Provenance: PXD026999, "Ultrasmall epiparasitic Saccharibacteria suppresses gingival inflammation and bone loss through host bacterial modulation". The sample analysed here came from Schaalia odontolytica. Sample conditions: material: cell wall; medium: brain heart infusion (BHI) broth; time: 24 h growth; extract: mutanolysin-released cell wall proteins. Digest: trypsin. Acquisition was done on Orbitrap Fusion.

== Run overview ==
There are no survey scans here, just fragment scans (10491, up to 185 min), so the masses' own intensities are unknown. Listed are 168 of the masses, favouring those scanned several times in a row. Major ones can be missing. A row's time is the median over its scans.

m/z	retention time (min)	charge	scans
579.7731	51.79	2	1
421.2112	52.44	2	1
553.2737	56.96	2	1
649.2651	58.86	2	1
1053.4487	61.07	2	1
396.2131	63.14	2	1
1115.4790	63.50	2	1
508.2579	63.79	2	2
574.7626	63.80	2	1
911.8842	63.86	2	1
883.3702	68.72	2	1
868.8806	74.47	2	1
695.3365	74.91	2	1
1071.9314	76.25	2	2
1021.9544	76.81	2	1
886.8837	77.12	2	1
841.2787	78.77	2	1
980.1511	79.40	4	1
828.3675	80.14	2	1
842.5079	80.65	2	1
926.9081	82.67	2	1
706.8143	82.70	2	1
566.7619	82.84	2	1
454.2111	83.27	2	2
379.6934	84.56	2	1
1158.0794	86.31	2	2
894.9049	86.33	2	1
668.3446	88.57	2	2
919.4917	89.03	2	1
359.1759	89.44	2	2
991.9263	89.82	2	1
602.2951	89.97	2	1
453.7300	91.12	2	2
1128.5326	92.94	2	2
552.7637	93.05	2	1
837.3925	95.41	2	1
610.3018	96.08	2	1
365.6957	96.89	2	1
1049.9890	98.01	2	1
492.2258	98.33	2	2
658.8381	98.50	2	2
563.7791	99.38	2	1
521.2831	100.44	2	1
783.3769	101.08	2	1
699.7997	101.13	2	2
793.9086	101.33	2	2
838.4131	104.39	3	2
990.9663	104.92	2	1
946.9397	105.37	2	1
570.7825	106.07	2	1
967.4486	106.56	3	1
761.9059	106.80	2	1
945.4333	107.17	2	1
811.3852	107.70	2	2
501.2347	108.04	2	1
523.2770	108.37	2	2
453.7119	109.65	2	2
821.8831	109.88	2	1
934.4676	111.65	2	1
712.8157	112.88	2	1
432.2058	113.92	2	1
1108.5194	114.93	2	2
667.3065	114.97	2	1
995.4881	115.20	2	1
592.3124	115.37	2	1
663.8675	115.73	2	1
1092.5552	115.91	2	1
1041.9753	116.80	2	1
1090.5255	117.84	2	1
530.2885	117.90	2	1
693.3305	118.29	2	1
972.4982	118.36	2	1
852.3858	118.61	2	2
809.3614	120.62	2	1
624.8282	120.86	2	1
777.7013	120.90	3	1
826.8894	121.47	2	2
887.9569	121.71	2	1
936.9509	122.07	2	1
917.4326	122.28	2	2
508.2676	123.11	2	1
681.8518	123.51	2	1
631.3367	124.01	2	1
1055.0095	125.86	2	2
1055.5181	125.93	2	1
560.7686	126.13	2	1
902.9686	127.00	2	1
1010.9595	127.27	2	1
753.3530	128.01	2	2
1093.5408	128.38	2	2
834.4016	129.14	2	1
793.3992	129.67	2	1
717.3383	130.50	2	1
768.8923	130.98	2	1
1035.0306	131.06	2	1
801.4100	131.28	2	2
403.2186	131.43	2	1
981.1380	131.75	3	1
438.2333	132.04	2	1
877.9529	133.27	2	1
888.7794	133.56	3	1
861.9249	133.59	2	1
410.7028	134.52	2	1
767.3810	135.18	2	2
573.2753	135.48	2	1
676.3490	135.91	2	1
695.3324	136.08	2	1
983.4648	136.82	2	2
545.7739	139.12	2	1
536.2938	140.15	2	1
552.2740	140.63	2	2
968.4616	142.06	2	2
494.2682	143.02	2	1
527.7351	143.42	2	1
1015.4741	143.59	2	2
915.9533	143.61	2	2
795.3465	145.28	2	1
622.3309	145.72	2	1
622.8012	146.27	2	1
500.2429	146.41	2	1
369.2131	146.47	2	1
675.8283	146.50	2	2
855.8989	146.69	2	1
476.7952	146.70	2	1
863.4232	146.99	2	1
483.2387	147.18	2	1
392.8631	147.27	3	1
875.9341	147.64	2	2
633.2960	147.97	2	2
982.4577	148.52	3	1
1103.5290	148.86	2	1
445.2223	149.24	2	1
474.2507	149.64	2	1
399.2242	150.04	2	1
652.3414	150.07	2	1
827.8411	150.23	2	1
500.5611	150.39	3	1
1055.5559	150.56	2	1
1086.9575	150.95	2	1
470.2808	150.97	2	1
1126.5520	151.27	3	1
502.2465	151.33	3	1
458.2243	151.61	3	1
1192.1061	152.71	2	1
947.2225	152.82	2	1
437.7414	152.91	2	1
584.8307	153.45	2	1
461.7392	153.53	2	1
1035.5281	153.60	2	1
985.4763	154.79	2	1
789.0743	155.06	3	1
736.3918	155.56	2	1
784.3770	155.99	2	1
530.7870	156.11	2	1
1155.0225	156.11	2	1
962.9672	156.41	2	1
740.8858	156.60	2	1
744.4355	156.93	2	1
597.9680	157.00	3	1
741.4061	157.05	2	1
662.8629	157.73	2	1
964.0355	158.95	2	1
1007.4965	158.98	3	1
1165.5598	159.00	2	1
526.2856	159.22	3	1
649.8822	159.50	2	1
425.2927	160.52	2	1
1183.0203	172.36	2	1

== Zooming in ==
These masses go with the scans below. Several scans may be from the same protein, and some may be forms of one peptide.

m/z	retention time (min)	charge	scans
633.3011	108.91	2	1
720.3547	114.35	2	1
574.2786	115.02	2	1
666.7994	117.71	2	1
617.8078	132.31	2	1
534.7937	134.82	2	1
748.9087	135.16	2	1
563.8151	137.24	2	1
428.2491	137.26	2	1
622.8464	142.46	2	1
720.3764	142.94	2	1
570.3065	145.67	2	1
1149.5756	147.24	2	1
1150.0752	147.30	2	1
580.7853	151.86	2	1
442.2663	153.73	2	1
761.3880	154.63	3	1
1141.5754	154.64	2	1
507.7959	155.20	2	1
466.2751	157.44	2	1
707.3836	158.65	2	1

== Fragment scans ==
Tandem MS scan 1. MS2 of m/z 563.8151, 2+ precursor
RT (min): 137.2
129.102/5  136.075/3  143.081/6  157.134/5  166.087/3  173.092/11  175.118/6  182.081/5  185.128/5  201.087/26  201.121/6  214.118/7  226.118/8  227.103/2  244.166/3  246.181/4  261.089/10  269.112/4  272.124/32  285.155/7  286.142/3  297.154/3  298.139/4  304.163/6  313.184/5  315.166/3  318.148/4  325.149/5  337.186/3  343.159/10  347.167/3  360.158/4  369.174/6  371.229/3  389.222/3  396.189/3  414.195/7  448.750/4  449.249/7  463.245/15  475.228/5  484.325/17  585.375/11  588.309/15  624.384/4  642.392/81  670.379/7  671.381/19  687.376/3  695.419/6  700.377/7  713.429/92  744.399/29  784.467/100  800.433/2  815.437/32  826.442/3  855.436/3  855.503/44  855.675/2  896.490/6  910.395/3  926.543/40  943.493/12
Identified fragments: y1 = 175.12, y4 = 484.33, y5 = 585.38, y6 = 642.39, y7 = 713.43, y8 = 784.47, y9 = 855.50, y10 = 926.54, b2 = 201.09, b3 = 272.12, b4 = 343.16, b5 = 414.20, y6-H2O = 624.38, y6-NH3^2 = 313.18, y7-H2O = 695.42, b4-H2O = 325.15, b5-H2O = 396.19, a2 = 173.09, a4 = 315.17, int AA = 143.08, int AAA = 214.12, int AAAA = 285.16
Candidate: AEAAAAGTPLVR (confidence 99%)

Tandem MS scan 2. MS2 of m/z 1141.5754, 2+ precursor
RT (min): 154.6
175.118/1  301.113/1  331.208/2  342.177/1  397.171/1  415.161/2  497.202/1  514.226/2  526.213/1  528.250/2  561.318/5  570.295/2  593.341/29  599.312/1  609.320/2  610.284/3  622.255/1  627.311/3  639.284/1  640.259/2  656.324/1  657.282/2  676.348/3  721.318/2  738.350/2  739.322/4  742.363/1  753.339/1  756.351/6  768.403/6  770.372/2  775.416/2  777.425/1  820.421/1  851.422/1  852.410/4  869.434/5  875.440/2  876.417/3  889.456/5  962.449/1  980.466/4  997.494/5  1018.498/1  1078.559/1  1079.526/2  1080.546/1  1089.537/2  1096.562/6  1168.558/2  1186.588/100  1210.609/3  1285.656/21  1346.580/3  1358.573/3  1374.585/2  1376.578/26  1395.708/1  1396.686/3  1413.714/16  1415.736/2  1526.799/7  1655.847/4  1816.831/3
Identified fragments: y1 = 175.12, y3 = 331.21, y5 = 561.32, y6 = 676.35, y7 = 775.42, y8 = 889.46, y9 = 1018.50, y10 = 1089.54, y11 = 1186.59, y12 = 1285.66, y13 = 1413.71, y14 = 1526.80, y15 = 1655.85, b3 = 342.18, b5 = 514.23, b6 = 627.31, b7 = 756.35, b8 = 869.43, b9 = 997.49, b10 = 1096.56, y13-H2O = 1395.71, y13-NH3 = 1396.69, b5-NH3 = 497.20, b6-NH3 = 610.28, b7-NH3 = 739.32, b8-H2O = 851.42, b8-NH3 = 852.41, b9-NH3 = 980.47, b10-H2O = 1078.56, a6 = 599.31, int QGD = 301.11
Candidate: VNQGDLEIQVPAENVDMVGVR (confidence 99%)

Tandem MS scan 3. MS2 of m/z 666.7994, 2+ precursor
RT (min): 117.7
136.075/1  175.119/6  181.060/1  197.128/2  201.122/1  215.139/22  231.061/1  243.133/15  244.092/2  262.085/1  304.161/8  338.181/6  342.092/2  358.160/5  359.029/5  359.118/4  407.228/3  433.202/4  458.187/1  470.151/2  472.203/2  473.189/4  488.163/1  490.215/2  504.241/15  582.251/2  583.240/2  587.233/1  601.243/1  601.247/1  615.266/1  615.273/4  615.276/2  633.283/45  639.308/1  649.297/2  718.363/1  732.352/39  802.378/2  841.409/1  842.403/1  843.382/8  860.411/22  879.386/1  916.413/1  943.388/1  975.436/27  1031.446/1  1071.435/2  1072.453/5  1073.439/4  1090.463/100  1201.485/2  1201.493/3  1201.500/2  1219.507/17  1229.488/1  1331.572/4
Identified fragments: y1 = 175.12, y2 = 304.16, y3 = 433.20, y4 = 504.24, y5 = 633.28, y6 = 732.35, y7 = 860.41, y8 = 975.44, y9 = 1090.46, y10 = 1219.51, b2 = 243.13, b3 = 358.16, b4 = 473.19, b5 = 601.25, y5-H2O = 615.27, y7-H2O = 842.40, y7-NH3 = 843.38, y9-H2O = 1072.45, y9-NH3 = 1073.44, y10-H2O = 1201.50, b5-H2O = 583.24, a2 = 215.14, int DD = 231.06, int DQ = 244.09, int DDQ = 359.12, int DDQV = 458.19, int DQVE = 472.20, int EDDQ = 488.16
Candidate: LEDDQVEAEER (confidence 99%)

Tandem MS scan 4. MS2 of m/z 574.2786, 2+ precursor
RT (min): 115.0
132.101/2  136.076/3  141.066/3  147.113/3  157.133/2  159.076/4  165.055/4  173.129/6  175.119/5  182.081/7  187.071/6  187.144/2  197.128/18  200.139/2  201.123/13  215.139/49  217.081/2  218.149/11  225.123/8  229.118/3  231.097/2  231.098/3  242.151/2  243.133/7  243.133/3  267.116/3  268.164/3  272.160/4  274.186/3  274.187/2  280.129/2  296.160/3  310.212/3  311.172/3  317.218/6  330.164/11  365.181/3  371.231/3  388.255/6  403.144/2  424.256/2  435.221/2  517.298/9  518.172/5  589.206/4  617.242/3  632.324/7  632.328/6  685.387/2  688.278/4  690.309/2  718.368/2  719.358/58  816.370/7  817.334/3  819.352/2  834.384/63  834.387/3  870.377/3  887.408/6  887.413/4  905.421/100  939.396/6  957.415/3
Identified fragments: y1 = 147.11, y2 = 218.15, y3 = 317.22, y4 = 388.26, y5 = 517.30, y6 = 632.32, y7 = 719.36, y8 = 834.38, y9 = 905.42, b2 = 243.13, y2-H2O = 200.14, y2-NH3 = 201.12, y4-NH3 = 371.23, y8-H2O = 816.37, y9-H2O = 887.41, b2-H2O = 225.12, b3-H2O = 296.16, a2 = 215.14, int AD-CO = 159.08, int AD = 187.07, int AVA = 242.15, int SDEA = 403.14
Candidate: ELADSDEAVAK (confidence 99%)

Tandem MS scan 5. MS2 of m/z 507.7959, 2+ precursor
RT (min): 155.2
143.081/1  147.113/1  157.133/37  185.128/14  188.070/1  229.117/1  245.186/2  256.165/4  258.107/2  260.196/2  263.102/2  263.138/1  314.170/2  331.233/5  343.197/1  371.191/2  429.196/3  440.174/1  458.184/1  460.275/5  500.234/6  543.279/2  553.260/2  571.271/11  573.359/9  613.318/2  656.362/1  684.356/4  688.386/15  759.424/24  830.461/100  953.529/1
Identified fragments: y1 = 147.11, y2 = 260.20, y3 = 331.23, y4 = 460.28, y5 = 573.36, y6 = 688.39, y7 = 759.42, y8 = 830.46, b2 = 185.13, b3 = 256.17, b7 = 684.36, a2 = 157.13, a7 = 656.36, int AA = 143.08, int DI = 229.12, int AAD = 258.11, int IEA = 314.17, int IAAD = 371.19, int ADIE = 429.20
Candidate: AIAADIEALK (confidence 99%)

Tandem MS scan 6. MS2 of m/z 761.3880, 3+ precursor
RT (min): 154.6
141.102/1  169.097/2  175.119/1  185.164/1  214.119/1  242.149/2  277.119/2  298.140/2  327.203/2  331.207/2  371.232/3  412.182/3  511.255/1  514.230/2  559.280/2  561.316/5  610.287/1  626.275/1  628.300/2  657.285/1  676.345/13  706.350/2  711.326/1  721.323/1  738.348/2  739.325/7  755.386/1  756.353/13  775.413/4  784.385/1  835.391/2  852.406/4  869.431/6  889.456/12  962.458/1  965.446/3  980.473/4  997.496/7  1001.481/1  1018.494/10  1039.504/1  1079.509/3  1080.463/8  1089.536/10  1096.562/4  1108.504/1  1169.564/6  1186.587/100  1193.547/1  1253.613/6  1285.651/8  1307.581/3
The same neutral mass as scan 2, in a different charge state and at about the same time. Shared peaks include that scan's y5, y6, y7, y8, y9, y10, y11 and y12.
Identified fragments: y1 = 175.12, y3 = 331.21, y5 = 561.32, y6 = 676.35, y7 = 775.41, y8 = 889.46, y9 = 1018.49, y10 = 1089.54, y11 = 1186.59, y12 = 1285.65, b2 = 214.12, b5 = 514.23, b7 = 756.35, b8 = 869.43, b9 = 997.50, b10 = 1096.56, y9-NH3 = 1001.48, y11-NH3 = 1169.56, b6-NH3 = 610.29, b7-H2O = 738.35, b7-NH3 = 739.33, b8-NH3 = 852.41, b9-NH3 = 980.47, prec-H2O^3 = 755.39, int PA-CO = 141.10, int PA = 169.10, int IQ = 242.15, int PAE = 298.14, int PAEN = 412.18, int PAENV = 511.26, int PAENVD = 626.28
Candidate: VNQGDLEIQVPAENVDMVGVR (confidence 99%)

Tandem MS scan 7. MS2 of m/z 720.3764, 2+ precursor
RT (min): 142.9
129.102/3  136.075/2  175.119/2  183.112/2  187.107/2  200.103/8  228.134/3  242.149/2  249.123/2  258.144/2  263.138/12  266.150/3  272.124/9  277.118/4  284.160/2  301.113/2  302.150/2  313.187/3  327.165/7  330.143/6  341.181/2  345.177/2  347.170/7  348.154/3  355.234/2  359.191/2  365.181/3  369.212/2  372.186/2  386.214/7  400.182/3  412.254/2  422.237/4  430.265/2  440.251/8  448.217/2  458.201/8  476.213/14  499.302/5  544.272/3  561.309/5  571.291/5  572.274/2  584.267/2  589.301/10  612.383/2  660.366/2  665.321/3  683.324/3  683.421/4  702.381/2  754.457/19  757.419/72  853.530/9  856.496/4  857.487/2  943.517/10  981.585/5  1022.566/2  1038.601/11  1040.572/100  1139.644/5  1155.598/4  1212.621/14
Identified fragments: y1 = 175.12, y6 = 660.37, y7 = 757.42, y9 = 943.52, y10 = 1040.57, y11 = 1155.60, y12 = 1212.62, b3 = 228.13, b5 = 400.18, b7 = 584.27, y10-H2O = 1022.57, b8-H2O = 665.32, a5 = 372.19, int SV = 187.11, int PSV-H2O = 266.15, int VGD = 272.12, int PSV = 284.16, int VPSG = 341.18
Candidate: GAVGDPSVPSGVLER (confidence 99%)

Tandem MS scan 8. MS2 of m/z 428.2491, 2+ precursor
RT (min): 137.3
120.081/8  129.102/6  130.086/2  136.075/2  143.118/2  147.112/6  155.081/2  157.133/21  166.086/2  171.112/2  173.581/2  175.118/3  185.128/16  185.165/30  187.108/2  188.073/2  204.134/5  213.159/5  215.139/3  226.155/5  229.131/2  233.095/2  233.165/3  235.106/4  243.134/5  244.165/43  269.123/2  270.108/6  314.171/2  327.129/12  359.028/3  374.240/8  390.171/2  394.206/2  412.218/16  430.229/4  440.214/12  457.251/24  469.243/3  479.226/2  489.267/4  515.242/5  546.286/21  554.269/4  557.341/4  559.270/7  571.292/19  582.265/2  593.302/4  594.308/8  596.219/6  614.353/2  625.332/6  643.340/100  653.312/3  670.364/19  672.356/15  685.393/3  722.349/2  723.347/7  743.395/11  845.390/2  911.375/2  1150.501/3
Identified fragments: y1 = 147.11, y2 = 204.13, y4 = 374.24, y5 = 489.27, y6 = 546.29, y7 = 643.34, b2 = 213.16, y1-H2O = 129.10, y1-NH3 = 130.09, y2-NH3 = 187.11, y7-H2O = 625.33, a2 = 185.17, int PGD = 270.11, int PGDG = 327.13, int PGDGI = 440.21
Candidate: VIPGDGIGK (confidence 99%)

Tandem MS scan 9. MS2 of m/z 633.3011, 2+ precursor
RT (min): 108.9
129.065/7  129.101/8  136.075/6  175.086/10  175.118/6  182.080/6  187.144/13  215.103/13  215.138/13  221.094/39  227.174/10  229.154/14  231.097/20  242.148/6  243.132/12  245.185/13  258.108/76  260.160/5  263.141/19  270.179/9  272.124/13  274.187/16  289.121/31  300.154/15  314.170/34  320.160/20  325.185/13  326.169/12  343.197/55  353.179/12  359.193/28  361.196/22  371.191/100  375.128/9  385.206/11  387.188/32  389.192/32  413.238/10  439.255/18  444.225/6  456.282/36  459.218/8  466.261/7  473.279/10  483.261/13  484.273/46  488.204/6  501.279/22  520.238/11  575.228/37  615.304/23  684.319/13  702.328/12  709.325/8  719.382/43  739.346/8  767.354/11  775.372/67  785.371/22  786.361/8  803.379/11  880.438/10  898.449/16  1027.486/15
Identified fragments: y2 = 221.09, b2 = 215.14, b6 = 702.33, b7 = 803.38, b6-H2O = 684.32, b7-H2O = 785.37, b7-NH3 = 786.36, b8-H2O = 898.45, b9-H2O = 1027.49, a2 = 187.14
Candidate: TLTQEETLEMA (confidence 75%)

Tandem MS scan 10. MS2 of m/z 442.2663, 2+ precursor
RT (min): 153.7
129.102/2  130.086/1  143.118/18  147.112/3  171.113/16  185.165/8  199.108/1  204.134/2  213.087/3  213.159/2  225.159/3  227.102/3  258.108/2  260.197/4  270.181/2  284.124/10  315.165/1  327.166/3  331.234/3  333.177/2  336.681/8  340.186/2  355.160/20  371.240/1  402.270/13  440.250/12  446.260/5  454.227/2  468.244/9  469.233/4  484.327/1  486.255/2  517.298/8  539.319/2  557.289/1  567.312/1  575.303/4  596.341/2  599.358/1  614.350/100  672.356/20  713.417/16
Identified fragments: y1 = 147.11, y2 = 260.20, y3 = 331.23, y4 = 402.27, y5 = 517.30, y6 = 614.35, y7 = 713.42, b2 = 171.11, b3 = 270.18, y1-H2O = 129.10, y1-NH3 = 130.09, y6-H2O = 596.34, a2 = 143.12, int LV-CO = 185.17, int PD = 213.09, int LV = 213.16, int DAA = 258.11, int PDA = 284.12, int PDAA = 355.16, int PDAAL = 468.24
Candidate: GLVPDAALK (confidence 99%)

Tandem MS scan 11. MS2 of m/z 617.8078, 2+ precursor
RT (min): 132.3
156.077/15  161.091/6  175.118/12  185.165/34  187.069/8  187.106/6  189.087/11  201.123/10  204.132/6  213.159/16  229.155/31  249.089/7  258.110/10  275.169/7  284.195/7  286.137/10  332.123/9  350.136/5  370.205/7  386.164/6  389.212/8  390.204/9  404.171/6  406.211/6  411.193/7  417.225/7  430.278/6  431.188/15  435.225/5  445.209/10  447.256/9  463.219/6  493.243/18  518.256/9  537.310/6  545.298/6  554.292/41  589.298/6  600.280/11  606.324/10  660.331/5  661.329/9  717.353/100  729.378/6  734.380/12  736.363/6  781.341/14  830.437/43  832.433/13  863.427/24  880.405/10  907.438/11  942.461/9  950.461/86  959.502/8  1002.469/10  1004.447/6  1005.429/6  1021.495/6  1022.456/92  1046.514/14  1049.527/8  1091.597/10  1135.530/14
Identified fragments: y1 = 175.12, y4 = 430.28, y5 = 545.30, y6 = 660.33, y7 = 717.35, y8 = 830.44, b2 = 189.09, b3-H2O = 258.11, b4-H2O = 386.16, a2 = 161.09, y6 isotope = 661.33
Candidate: STSQIGDDIAAR isolated at M+1 (confidence 99%)

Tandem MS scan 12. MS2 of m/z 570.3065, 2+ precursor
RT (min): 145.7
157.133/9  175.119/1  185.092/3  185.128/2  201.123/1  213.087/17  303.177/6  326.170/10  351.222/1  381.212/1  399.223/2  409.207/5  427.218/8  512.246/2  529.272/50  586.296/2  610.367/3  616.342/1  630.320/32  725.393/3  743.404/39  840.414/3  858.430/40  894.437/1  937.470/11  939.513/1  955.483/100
Identified fragments: y1 = 175.12, y2 = 303.18, y4 = 529.27, y5 = 630.32, y6 = 743.40, y7 = 858.43, y8 = 955.48, b2 = 185.13, y4-NH3 = 512.25, y6-H2O = 725.39, y7-H2O = 840.41, y8-H2O = 937.47, a2 = 157.13, int PD-CO = 185.09, int PD = 213.09, int LPD = 326.17, int PDLT = 427.22
Candidate: ALPDLTPEQR (confidence 99%)

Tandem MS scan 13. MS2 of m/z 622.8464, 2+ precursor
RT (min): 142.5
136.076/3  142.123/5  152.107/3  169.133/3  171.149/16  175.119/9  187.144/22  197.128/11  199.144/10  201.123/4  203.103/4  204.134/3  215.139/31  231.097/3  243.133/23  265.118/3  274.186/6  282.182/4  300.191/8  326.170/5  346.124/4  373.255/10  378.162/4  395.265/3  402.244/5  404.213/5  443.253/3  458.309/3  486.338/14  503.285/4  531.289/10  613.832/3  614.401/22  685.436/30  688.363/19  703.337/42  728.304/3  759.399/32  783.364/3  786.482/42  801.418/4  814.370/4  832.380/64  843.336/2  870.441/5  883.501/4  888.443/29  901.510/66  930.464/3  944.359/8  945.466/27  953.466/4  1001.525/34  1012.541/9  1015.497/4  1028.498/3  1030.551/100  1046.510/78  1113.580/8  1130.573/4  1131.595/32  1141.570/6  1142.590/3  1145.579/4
Identified fragments: y1 = 175.12, y2 = 274.19, y3 = 373.26, y4 = 486.34, y5 = 614.40, y6 = 685.44, y7 = 786.48, y8 = 901.51, y9 = 1030.55, y10 = 1131.60, b2 = 215.14, y8-H2O = 883.50, y9-H2O = 1012.54, y10-H2O = 1113.58, b2-H2O = 197.13, b3-H2O = 326.17, a2 = 187.14, int VV-CO = 171.15, int VV = 199.14, int TE-CO = 203.10, int TE = 231.10, int TED = 346.12
Candidate: LTEDTAQIVVR (confidence 99%)

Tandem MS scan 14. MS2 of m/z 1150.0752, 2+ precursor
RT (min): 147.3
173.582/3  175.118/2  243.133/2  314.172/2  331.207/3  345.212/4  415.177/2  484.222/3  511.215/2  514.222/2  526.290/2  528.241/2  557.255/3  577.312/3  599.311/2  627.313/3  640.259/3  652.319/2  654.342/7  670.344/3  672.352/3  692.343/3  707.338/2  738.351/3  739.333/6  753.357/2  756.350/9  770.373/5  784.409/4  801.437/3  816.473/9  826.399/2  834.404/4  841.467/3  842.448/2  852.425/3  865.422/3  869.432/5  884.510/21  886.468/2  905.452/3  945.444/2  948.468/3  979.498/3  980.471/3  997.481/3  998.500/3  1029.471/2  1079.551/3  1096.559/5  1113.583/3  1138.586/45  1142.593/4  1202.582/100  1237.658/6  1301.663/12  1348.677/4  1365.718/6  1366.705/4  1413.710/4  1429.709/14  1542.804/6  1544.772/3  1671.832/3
Identified fragments: y1 = 175.12, y3 = 331.21, y5 = 577.31, y6 = 692.34, y8 = 905.45, y11 = 1202.58, y12 = 1301.66, y13 = 1429.71, y14 = 1542.80, y15 = 1671.83, b5 = 514.22, b6 = 627.31, b7 = 756.35, b8 = 869.43, b9 = 997.48, b10 = 1096.56, y11-CH4SO = 1138.59, y12-CH4SO = 1237.66, b7-H2O = 738.35, b7-NH3 = 739.33, b9-H2O = 979.50, b9-NH3 = 980.47, b10-NH3 = 1079.55, a6 = 599.31, int LE = 243.13
Candidate: VNQGDLEIQVPAENVDM[Oxidation]VGVR isolated at M+1 (confidence 99%)

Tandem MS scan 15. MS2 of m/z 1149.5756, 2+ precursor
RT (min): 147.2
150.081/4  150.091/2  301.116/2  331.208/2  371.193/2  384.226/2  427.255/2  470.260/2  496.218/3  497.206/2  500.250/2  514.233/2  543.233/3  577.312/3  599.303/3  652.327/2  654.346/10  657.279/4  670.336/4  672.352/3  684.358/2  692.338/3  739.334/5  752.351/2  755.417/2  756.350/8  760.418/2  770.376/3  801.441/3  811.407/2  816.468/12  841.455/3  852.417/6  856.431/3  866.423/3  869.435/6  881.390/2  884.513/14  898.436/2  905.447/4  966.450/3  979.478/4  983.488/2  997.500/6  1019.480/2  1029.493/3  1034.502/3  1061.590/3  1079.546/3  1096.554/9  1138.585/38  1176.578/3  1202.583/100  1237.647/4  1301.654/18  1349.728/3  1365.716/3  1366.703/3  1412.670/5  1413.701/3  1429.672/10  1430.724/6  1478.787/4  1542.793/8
Relative to scan 6, this peptide measures about 15.99 Da heavier. Shared peaks include scan 6's b5, b7, b8, b9, b10 and y3. Shifted by that mass: that scan's y5 to 577.31, y6 to 692.34, y8 to 905.45, y9 to 1034.50, y11 to 1202.58.
Identified fragments: y3 = 331.21, y5 = 577.31, y6 = 692.34, y8 = 905.45, y9 = 1034.50, y11 = 1202.58, y12 = 1301.65, y14 = 1542.79, b5 = 514.23, b7 = 756.35, b8 = 869.44, b9 = 997.50, b10 = 1096.55, y8-CH4SO = 841.46, y11-CH4SO = 1138.59, y12-CH4SO = 1237.65, y13-CH4SO = 1365.72, y13-NH3 = 1412.67, y14-CH4SO = 1478.79, b5-H2O = 496.22, b5-NH3 = 497.21, b7-NH3 = 739.33, b8-NH3 = 852.42, b9-H2O = 979.48, b10-NH3 = 1079.55, b11-NH3 = 1176.58, int QGD = 301.12, int EIQ = 371.19, int EIQV = 470.26
Candidate: VNQGDLEIQVPAENVDM[Oxidation]VGVR (confidence 99%)

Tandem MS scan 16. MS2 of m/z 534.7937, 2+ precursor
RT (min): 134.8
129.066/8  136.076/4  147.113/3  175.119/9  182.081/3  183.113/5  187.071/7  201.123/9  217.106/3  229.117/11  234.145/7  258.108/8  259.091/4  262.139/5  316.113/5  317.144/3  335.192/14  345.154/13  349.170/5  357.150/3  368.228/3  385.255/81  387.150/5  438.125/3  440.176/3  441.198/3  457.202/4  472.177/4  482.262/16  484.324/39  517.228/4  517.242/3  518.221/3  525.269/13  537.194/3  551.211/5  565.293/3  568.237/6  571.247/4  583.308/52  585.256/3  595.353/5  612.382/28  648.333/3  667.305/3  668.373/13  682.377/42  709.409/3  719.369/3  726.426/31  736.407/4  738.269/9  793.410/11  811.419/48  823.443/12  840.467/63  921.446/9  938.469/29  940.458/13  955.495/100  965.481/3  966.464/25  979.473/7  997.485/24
Identified fragments: y1 = 175.12, y3 = 385.26, y4 = 484.32, y5 = 612.38, y6 = 726.43, y7 = 840.47, y8 = 955.50, b2 = 229.12, b4 = 457.20, b5 = 585.26, y3-NH3 = 368.23, y5-NH3 = 595.35, y7-NH3 = 823.44, y8-NH3 = 938.47, b4-NH3 = 440.18, b5-NH3 = 568.24, b6-NH3 = 667.31, a2 = 201.12, int NNQ = 357.15, int DNNQ = 472.18
Candidate: IDNNQVPLR (confidence 50%) / IDNNQVPIR (confidence 50%)

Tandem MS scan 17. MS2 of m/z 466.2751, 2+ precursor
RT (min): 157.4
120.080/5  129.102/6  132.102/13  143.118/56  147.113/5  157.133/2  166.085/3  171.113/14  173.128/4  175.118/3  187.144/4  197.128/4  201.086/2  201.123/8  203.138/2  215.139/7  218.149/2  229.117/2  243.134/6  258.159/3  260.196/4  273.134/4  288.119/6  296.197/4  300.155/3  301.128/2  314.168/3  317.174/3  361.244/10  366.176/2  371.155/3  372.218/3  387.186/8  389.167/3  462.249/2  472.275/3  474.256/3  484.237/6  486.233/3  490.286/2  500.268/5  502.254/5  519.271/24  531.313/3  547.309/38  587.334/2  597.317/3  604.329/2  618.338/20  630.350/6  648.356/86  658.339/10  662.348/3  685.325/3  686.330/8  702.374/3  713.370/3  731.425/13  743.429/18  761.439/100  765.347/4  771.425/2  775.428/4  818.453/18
Identified fragments: y1 = 175.12, y4 = 462.25, y5 = 519.27, y6 = 618.34, y7 = 731.43, y8 = 818.45, b2 = 201.12, b3-H2O = 296.20, a2 = 173.13
Candidate: LSLVGVGMR (confidence 99%)

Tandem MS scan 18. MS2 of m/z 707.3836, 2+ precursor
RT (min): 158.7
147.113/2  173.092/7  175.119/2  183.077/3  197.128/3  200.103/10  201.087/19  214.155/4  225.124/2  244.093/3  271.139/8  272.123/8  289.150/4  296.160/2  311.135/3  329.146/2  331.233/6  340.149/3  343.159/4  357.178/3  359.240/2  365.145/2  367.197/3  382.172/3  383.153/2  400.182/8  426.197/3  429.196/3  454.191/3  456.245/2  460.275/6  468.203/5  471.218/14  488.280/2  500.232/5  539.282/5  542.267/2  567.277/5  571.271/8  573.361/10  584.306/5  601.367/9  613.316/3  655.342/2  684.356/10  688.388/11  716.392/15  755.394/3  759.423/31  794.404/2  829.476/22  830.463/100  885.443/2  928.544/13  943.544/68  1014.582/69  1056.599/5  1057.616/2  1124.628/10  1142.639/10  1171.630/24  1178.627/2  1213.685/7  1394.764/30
Against scan 5, this peptide measures about 399.18 Da heavier. Recurring here: scan 5's y1, y3, y4, y5, y6, y7 and y8. Shifted by that mass: that scan's b2 to 584.31 (b6 here), b3 to 655.34 (b7 here).
Identified fragments: y1 = 147.11, y3 = 331.23, y4 = 460.28, y5 = 573.36, y6 = 688.39, y7 = 759.42, y8 = 830.46, y9 = 943.54, y10 = 1014.58, y11 = 1142.64, y12 = 1213.69, b2 = 201.09, b3 = 272.12, b4 = 400.18, b5 = 471.22, b6 = 584.31, b7 = 655.34, y11-H2O = 1124.63, b2-H2O = 183.08, b4-H2O = 382.17, b4-NH3 = 383.15, b5-NH3 = 454.19, b6-NH3 = 567.28, a2 = 173.09, int AQ = 200.10, int AQA = 271.14, int EAQ-H2O = 311.14, int EAQ = 329.15, int ADIE = 429.20
Candidate: AEAQAIAADIEALK (confidence 99%)

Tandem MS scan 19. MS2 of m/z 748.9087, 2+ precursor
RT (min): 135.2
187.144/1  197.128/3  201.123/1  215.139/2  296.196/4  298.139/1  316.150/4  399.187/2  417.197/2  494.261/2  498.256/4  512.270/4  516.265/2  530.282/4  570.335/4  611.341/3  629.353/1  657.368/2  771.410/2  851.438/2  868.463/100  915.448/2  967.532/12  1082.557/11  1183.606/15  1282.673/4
Identified fragments: y6 = 570.34, y7 = 657.37, y8 = 771.41, y9 = 868.46, y10 = 967.53, y11 = 1082.56, y12 = 1183.61, y13 = 1282.67, b2 = 215.14, b5 = 530.28, b6 = 629.35, y9-NH3 = 851.44, b2-H2O = 197.13, b3-H2O = 296.20, b5-H2O = 512.27, b6-H2O = 611.34, a2 = 187.14, int TV = 201.12, int VTD-H2O = 298.14, int VTD = 316.15, int TVTD = 417.20
Candidate: ITVTDVPNSPGVAAR (confidence 99%)

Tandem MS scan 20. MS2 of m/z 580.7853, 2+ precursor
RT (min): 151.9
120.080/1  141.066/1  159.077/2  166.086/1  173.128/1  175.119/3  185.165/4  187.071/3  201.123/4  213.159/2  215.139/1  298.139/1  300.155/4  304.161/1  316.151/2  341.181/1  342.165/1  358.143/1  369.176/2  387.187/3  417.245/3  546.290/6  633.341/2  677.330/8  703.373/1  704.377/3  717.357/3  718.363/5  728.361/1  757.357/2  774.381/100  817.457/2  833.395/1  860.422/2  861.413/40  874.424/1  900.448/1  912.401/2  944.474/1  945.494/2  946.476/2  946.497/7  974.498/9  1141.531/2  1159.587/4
Identified fragments: y1 = 175.12, y2 = 304.16, y3 = 417.25, y4 = 546.29, y5 = 677.33, y6 = 774.38, y7 = 861.41, y8 = 974.50, b2 = 187.07, b3 = 300.16, b4 = 387.19, y6-NH3 = 757.36, b4-H2O = 369.18, a2 = 159.08, int LS-CO = 173.13, int LS = 201.12, int DLS-H2O = 298.14, int DLS = 316.15, int PME = 358.14
Candidate: ADLSPMELER (confidence 99%)

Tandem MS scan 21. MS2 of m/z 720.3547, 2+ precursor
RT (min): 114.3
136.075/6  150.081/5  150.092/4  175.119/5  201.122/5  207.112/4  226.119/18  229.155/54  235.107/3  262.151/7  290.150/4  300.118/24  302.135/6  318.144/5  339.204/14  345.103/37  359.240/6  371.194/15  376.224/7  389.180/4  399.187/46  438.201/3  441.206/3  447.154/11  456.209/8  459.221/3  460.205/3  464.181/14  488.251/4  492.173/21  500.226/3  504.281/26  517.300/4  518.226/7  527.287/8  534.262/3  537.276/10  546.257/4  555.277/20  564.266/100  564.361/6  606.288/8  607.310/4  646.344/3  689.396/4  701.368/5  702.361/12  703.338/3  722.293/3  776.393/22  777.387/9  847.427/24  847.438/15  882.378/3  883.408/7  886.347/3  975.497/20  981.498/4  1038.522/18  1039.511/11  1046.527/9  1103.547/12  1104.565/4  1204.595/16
Identified fragments: y1 = 175.12, y2 = 262.15, y5 = 606.29, y7 = 776.39, y8 = 847.43, y9 = 975.50, y9^2 = 488.25, y10 = 1046.53, y11 = 1103.55, y12 = 1204.60, b2 = 235.11, y6-H2O = 701.37, b3-H2O = 318.14, a2 = 207.11, Y immonium = 136.08
Candidate: AYTGAQAGIQTDSR isolated at M+1 (confidence 99%)

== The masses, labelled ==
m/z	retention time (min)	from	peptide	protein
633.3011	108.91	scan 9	TLTQEETLEMA (uncertain)	lysC, if the peptide is right
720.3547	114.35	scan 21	AYTGAQAGIQTDSR isolated at M+1	lysC
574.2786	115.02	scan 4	ELADSDEAVAK	Integration host factor MihF (A0A0V8RQX1)
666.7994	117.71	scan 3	LEDDQVEAEER	CT398-like coiled coil hairpin domain-containing protein (A0A0V8RTD4)
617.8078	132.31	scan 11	STSQIGDDIAAR isolated at M+1	leuB
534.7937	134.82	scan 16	IDNNQVPLR (I or L uncertain)	CT398-like coiled coil hairpin domain-containing protein (A0A0V8RTD4)
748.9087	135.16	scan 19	ITVTDVPNSPGVAAR	lysC
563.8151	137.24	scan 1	AEAAAAGTPLVR	leuB
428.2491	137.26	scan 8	VIPGDGIGK	leuB
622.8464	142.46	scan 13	LTEDTAQIVVR	CT398-like coiled coil hairpin domain-containing protein (A0A0V8RTD4)
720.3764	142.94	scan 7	GAVGDPSVPSGVLER	leuB
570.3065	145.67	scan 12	ALPDLTPEQR	Integration host factor MihF (A0A0V8RQX1)
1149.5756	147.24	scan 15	VNQGDLEIQVPAENVDM[Oxidation]VGVR	CarD family transcriptional regulator (A0A0V8RZJ1)
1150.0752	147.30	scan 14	VNQGDLEIQVPAENVDM[Oxidation]VGVR isolated at M+1	CarD family transcriptional regulator (A0A0V8RZJ1)
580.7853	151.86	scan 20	ADLSPMELER	CT398-like coiled coil hairpin domain-containing protein (A0A0V8RTD4)
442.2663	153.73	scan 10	GLVPDAALK	lysC
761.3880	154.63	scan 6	VNQGDLEIQVPAENVDMVGVR	CarD family transcriptional regulator (A0A0V8RZJ1)
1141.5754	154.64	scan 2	VNQGDLEIQVPAENVDMVGVR	CarD family transcriptional regulator (A0A0V8RZJ1)
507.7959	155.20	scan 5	AIAADIEALK	CT398-like coiled coil hairpin domain-containing protein (A0A0V8RTD4)
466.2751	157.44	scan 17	LSLVGVGMR	lysC
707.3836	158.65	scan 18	AEAQAIAADIEALK	CT398-like coiled coil hairpin domain-containing protein (A0A0V8RTD4)

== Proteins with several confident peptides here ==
- Scans 1, 7, 8 and 11: 4 peptides of 3-isopropylmalate dehydrogenase (leuB, A0A0V8RRW7). These scans cover residues 7-15, 72-86 and 325-348 of its 349 residues.
- Scans 3, 5, 13, 16, 18 and 20: 6 peptides of CT398-like coiled coil hairpin domain-containing protein (APY09_07290, A0A0V8RTD4). These scans cover residues 86-94, 113-123, 136-149, 210-219 and 230-240 of its 247 residues.
- Scans 4 and 12: 2 peptides of Integration host factor MihF (APY09_07710, A0A0V8RQX1). These scans cover residues 2-11 and 44-54 of its 103 residues.
- Scans 10, 17, 19 and 21: 4 peptides of Aspartokinase (lysC, A0A2X0U2K4). These scans cover residues 94-107, 251-259, 283-297 and 363-371 of its 438 residues. Scan 9 may belong here too.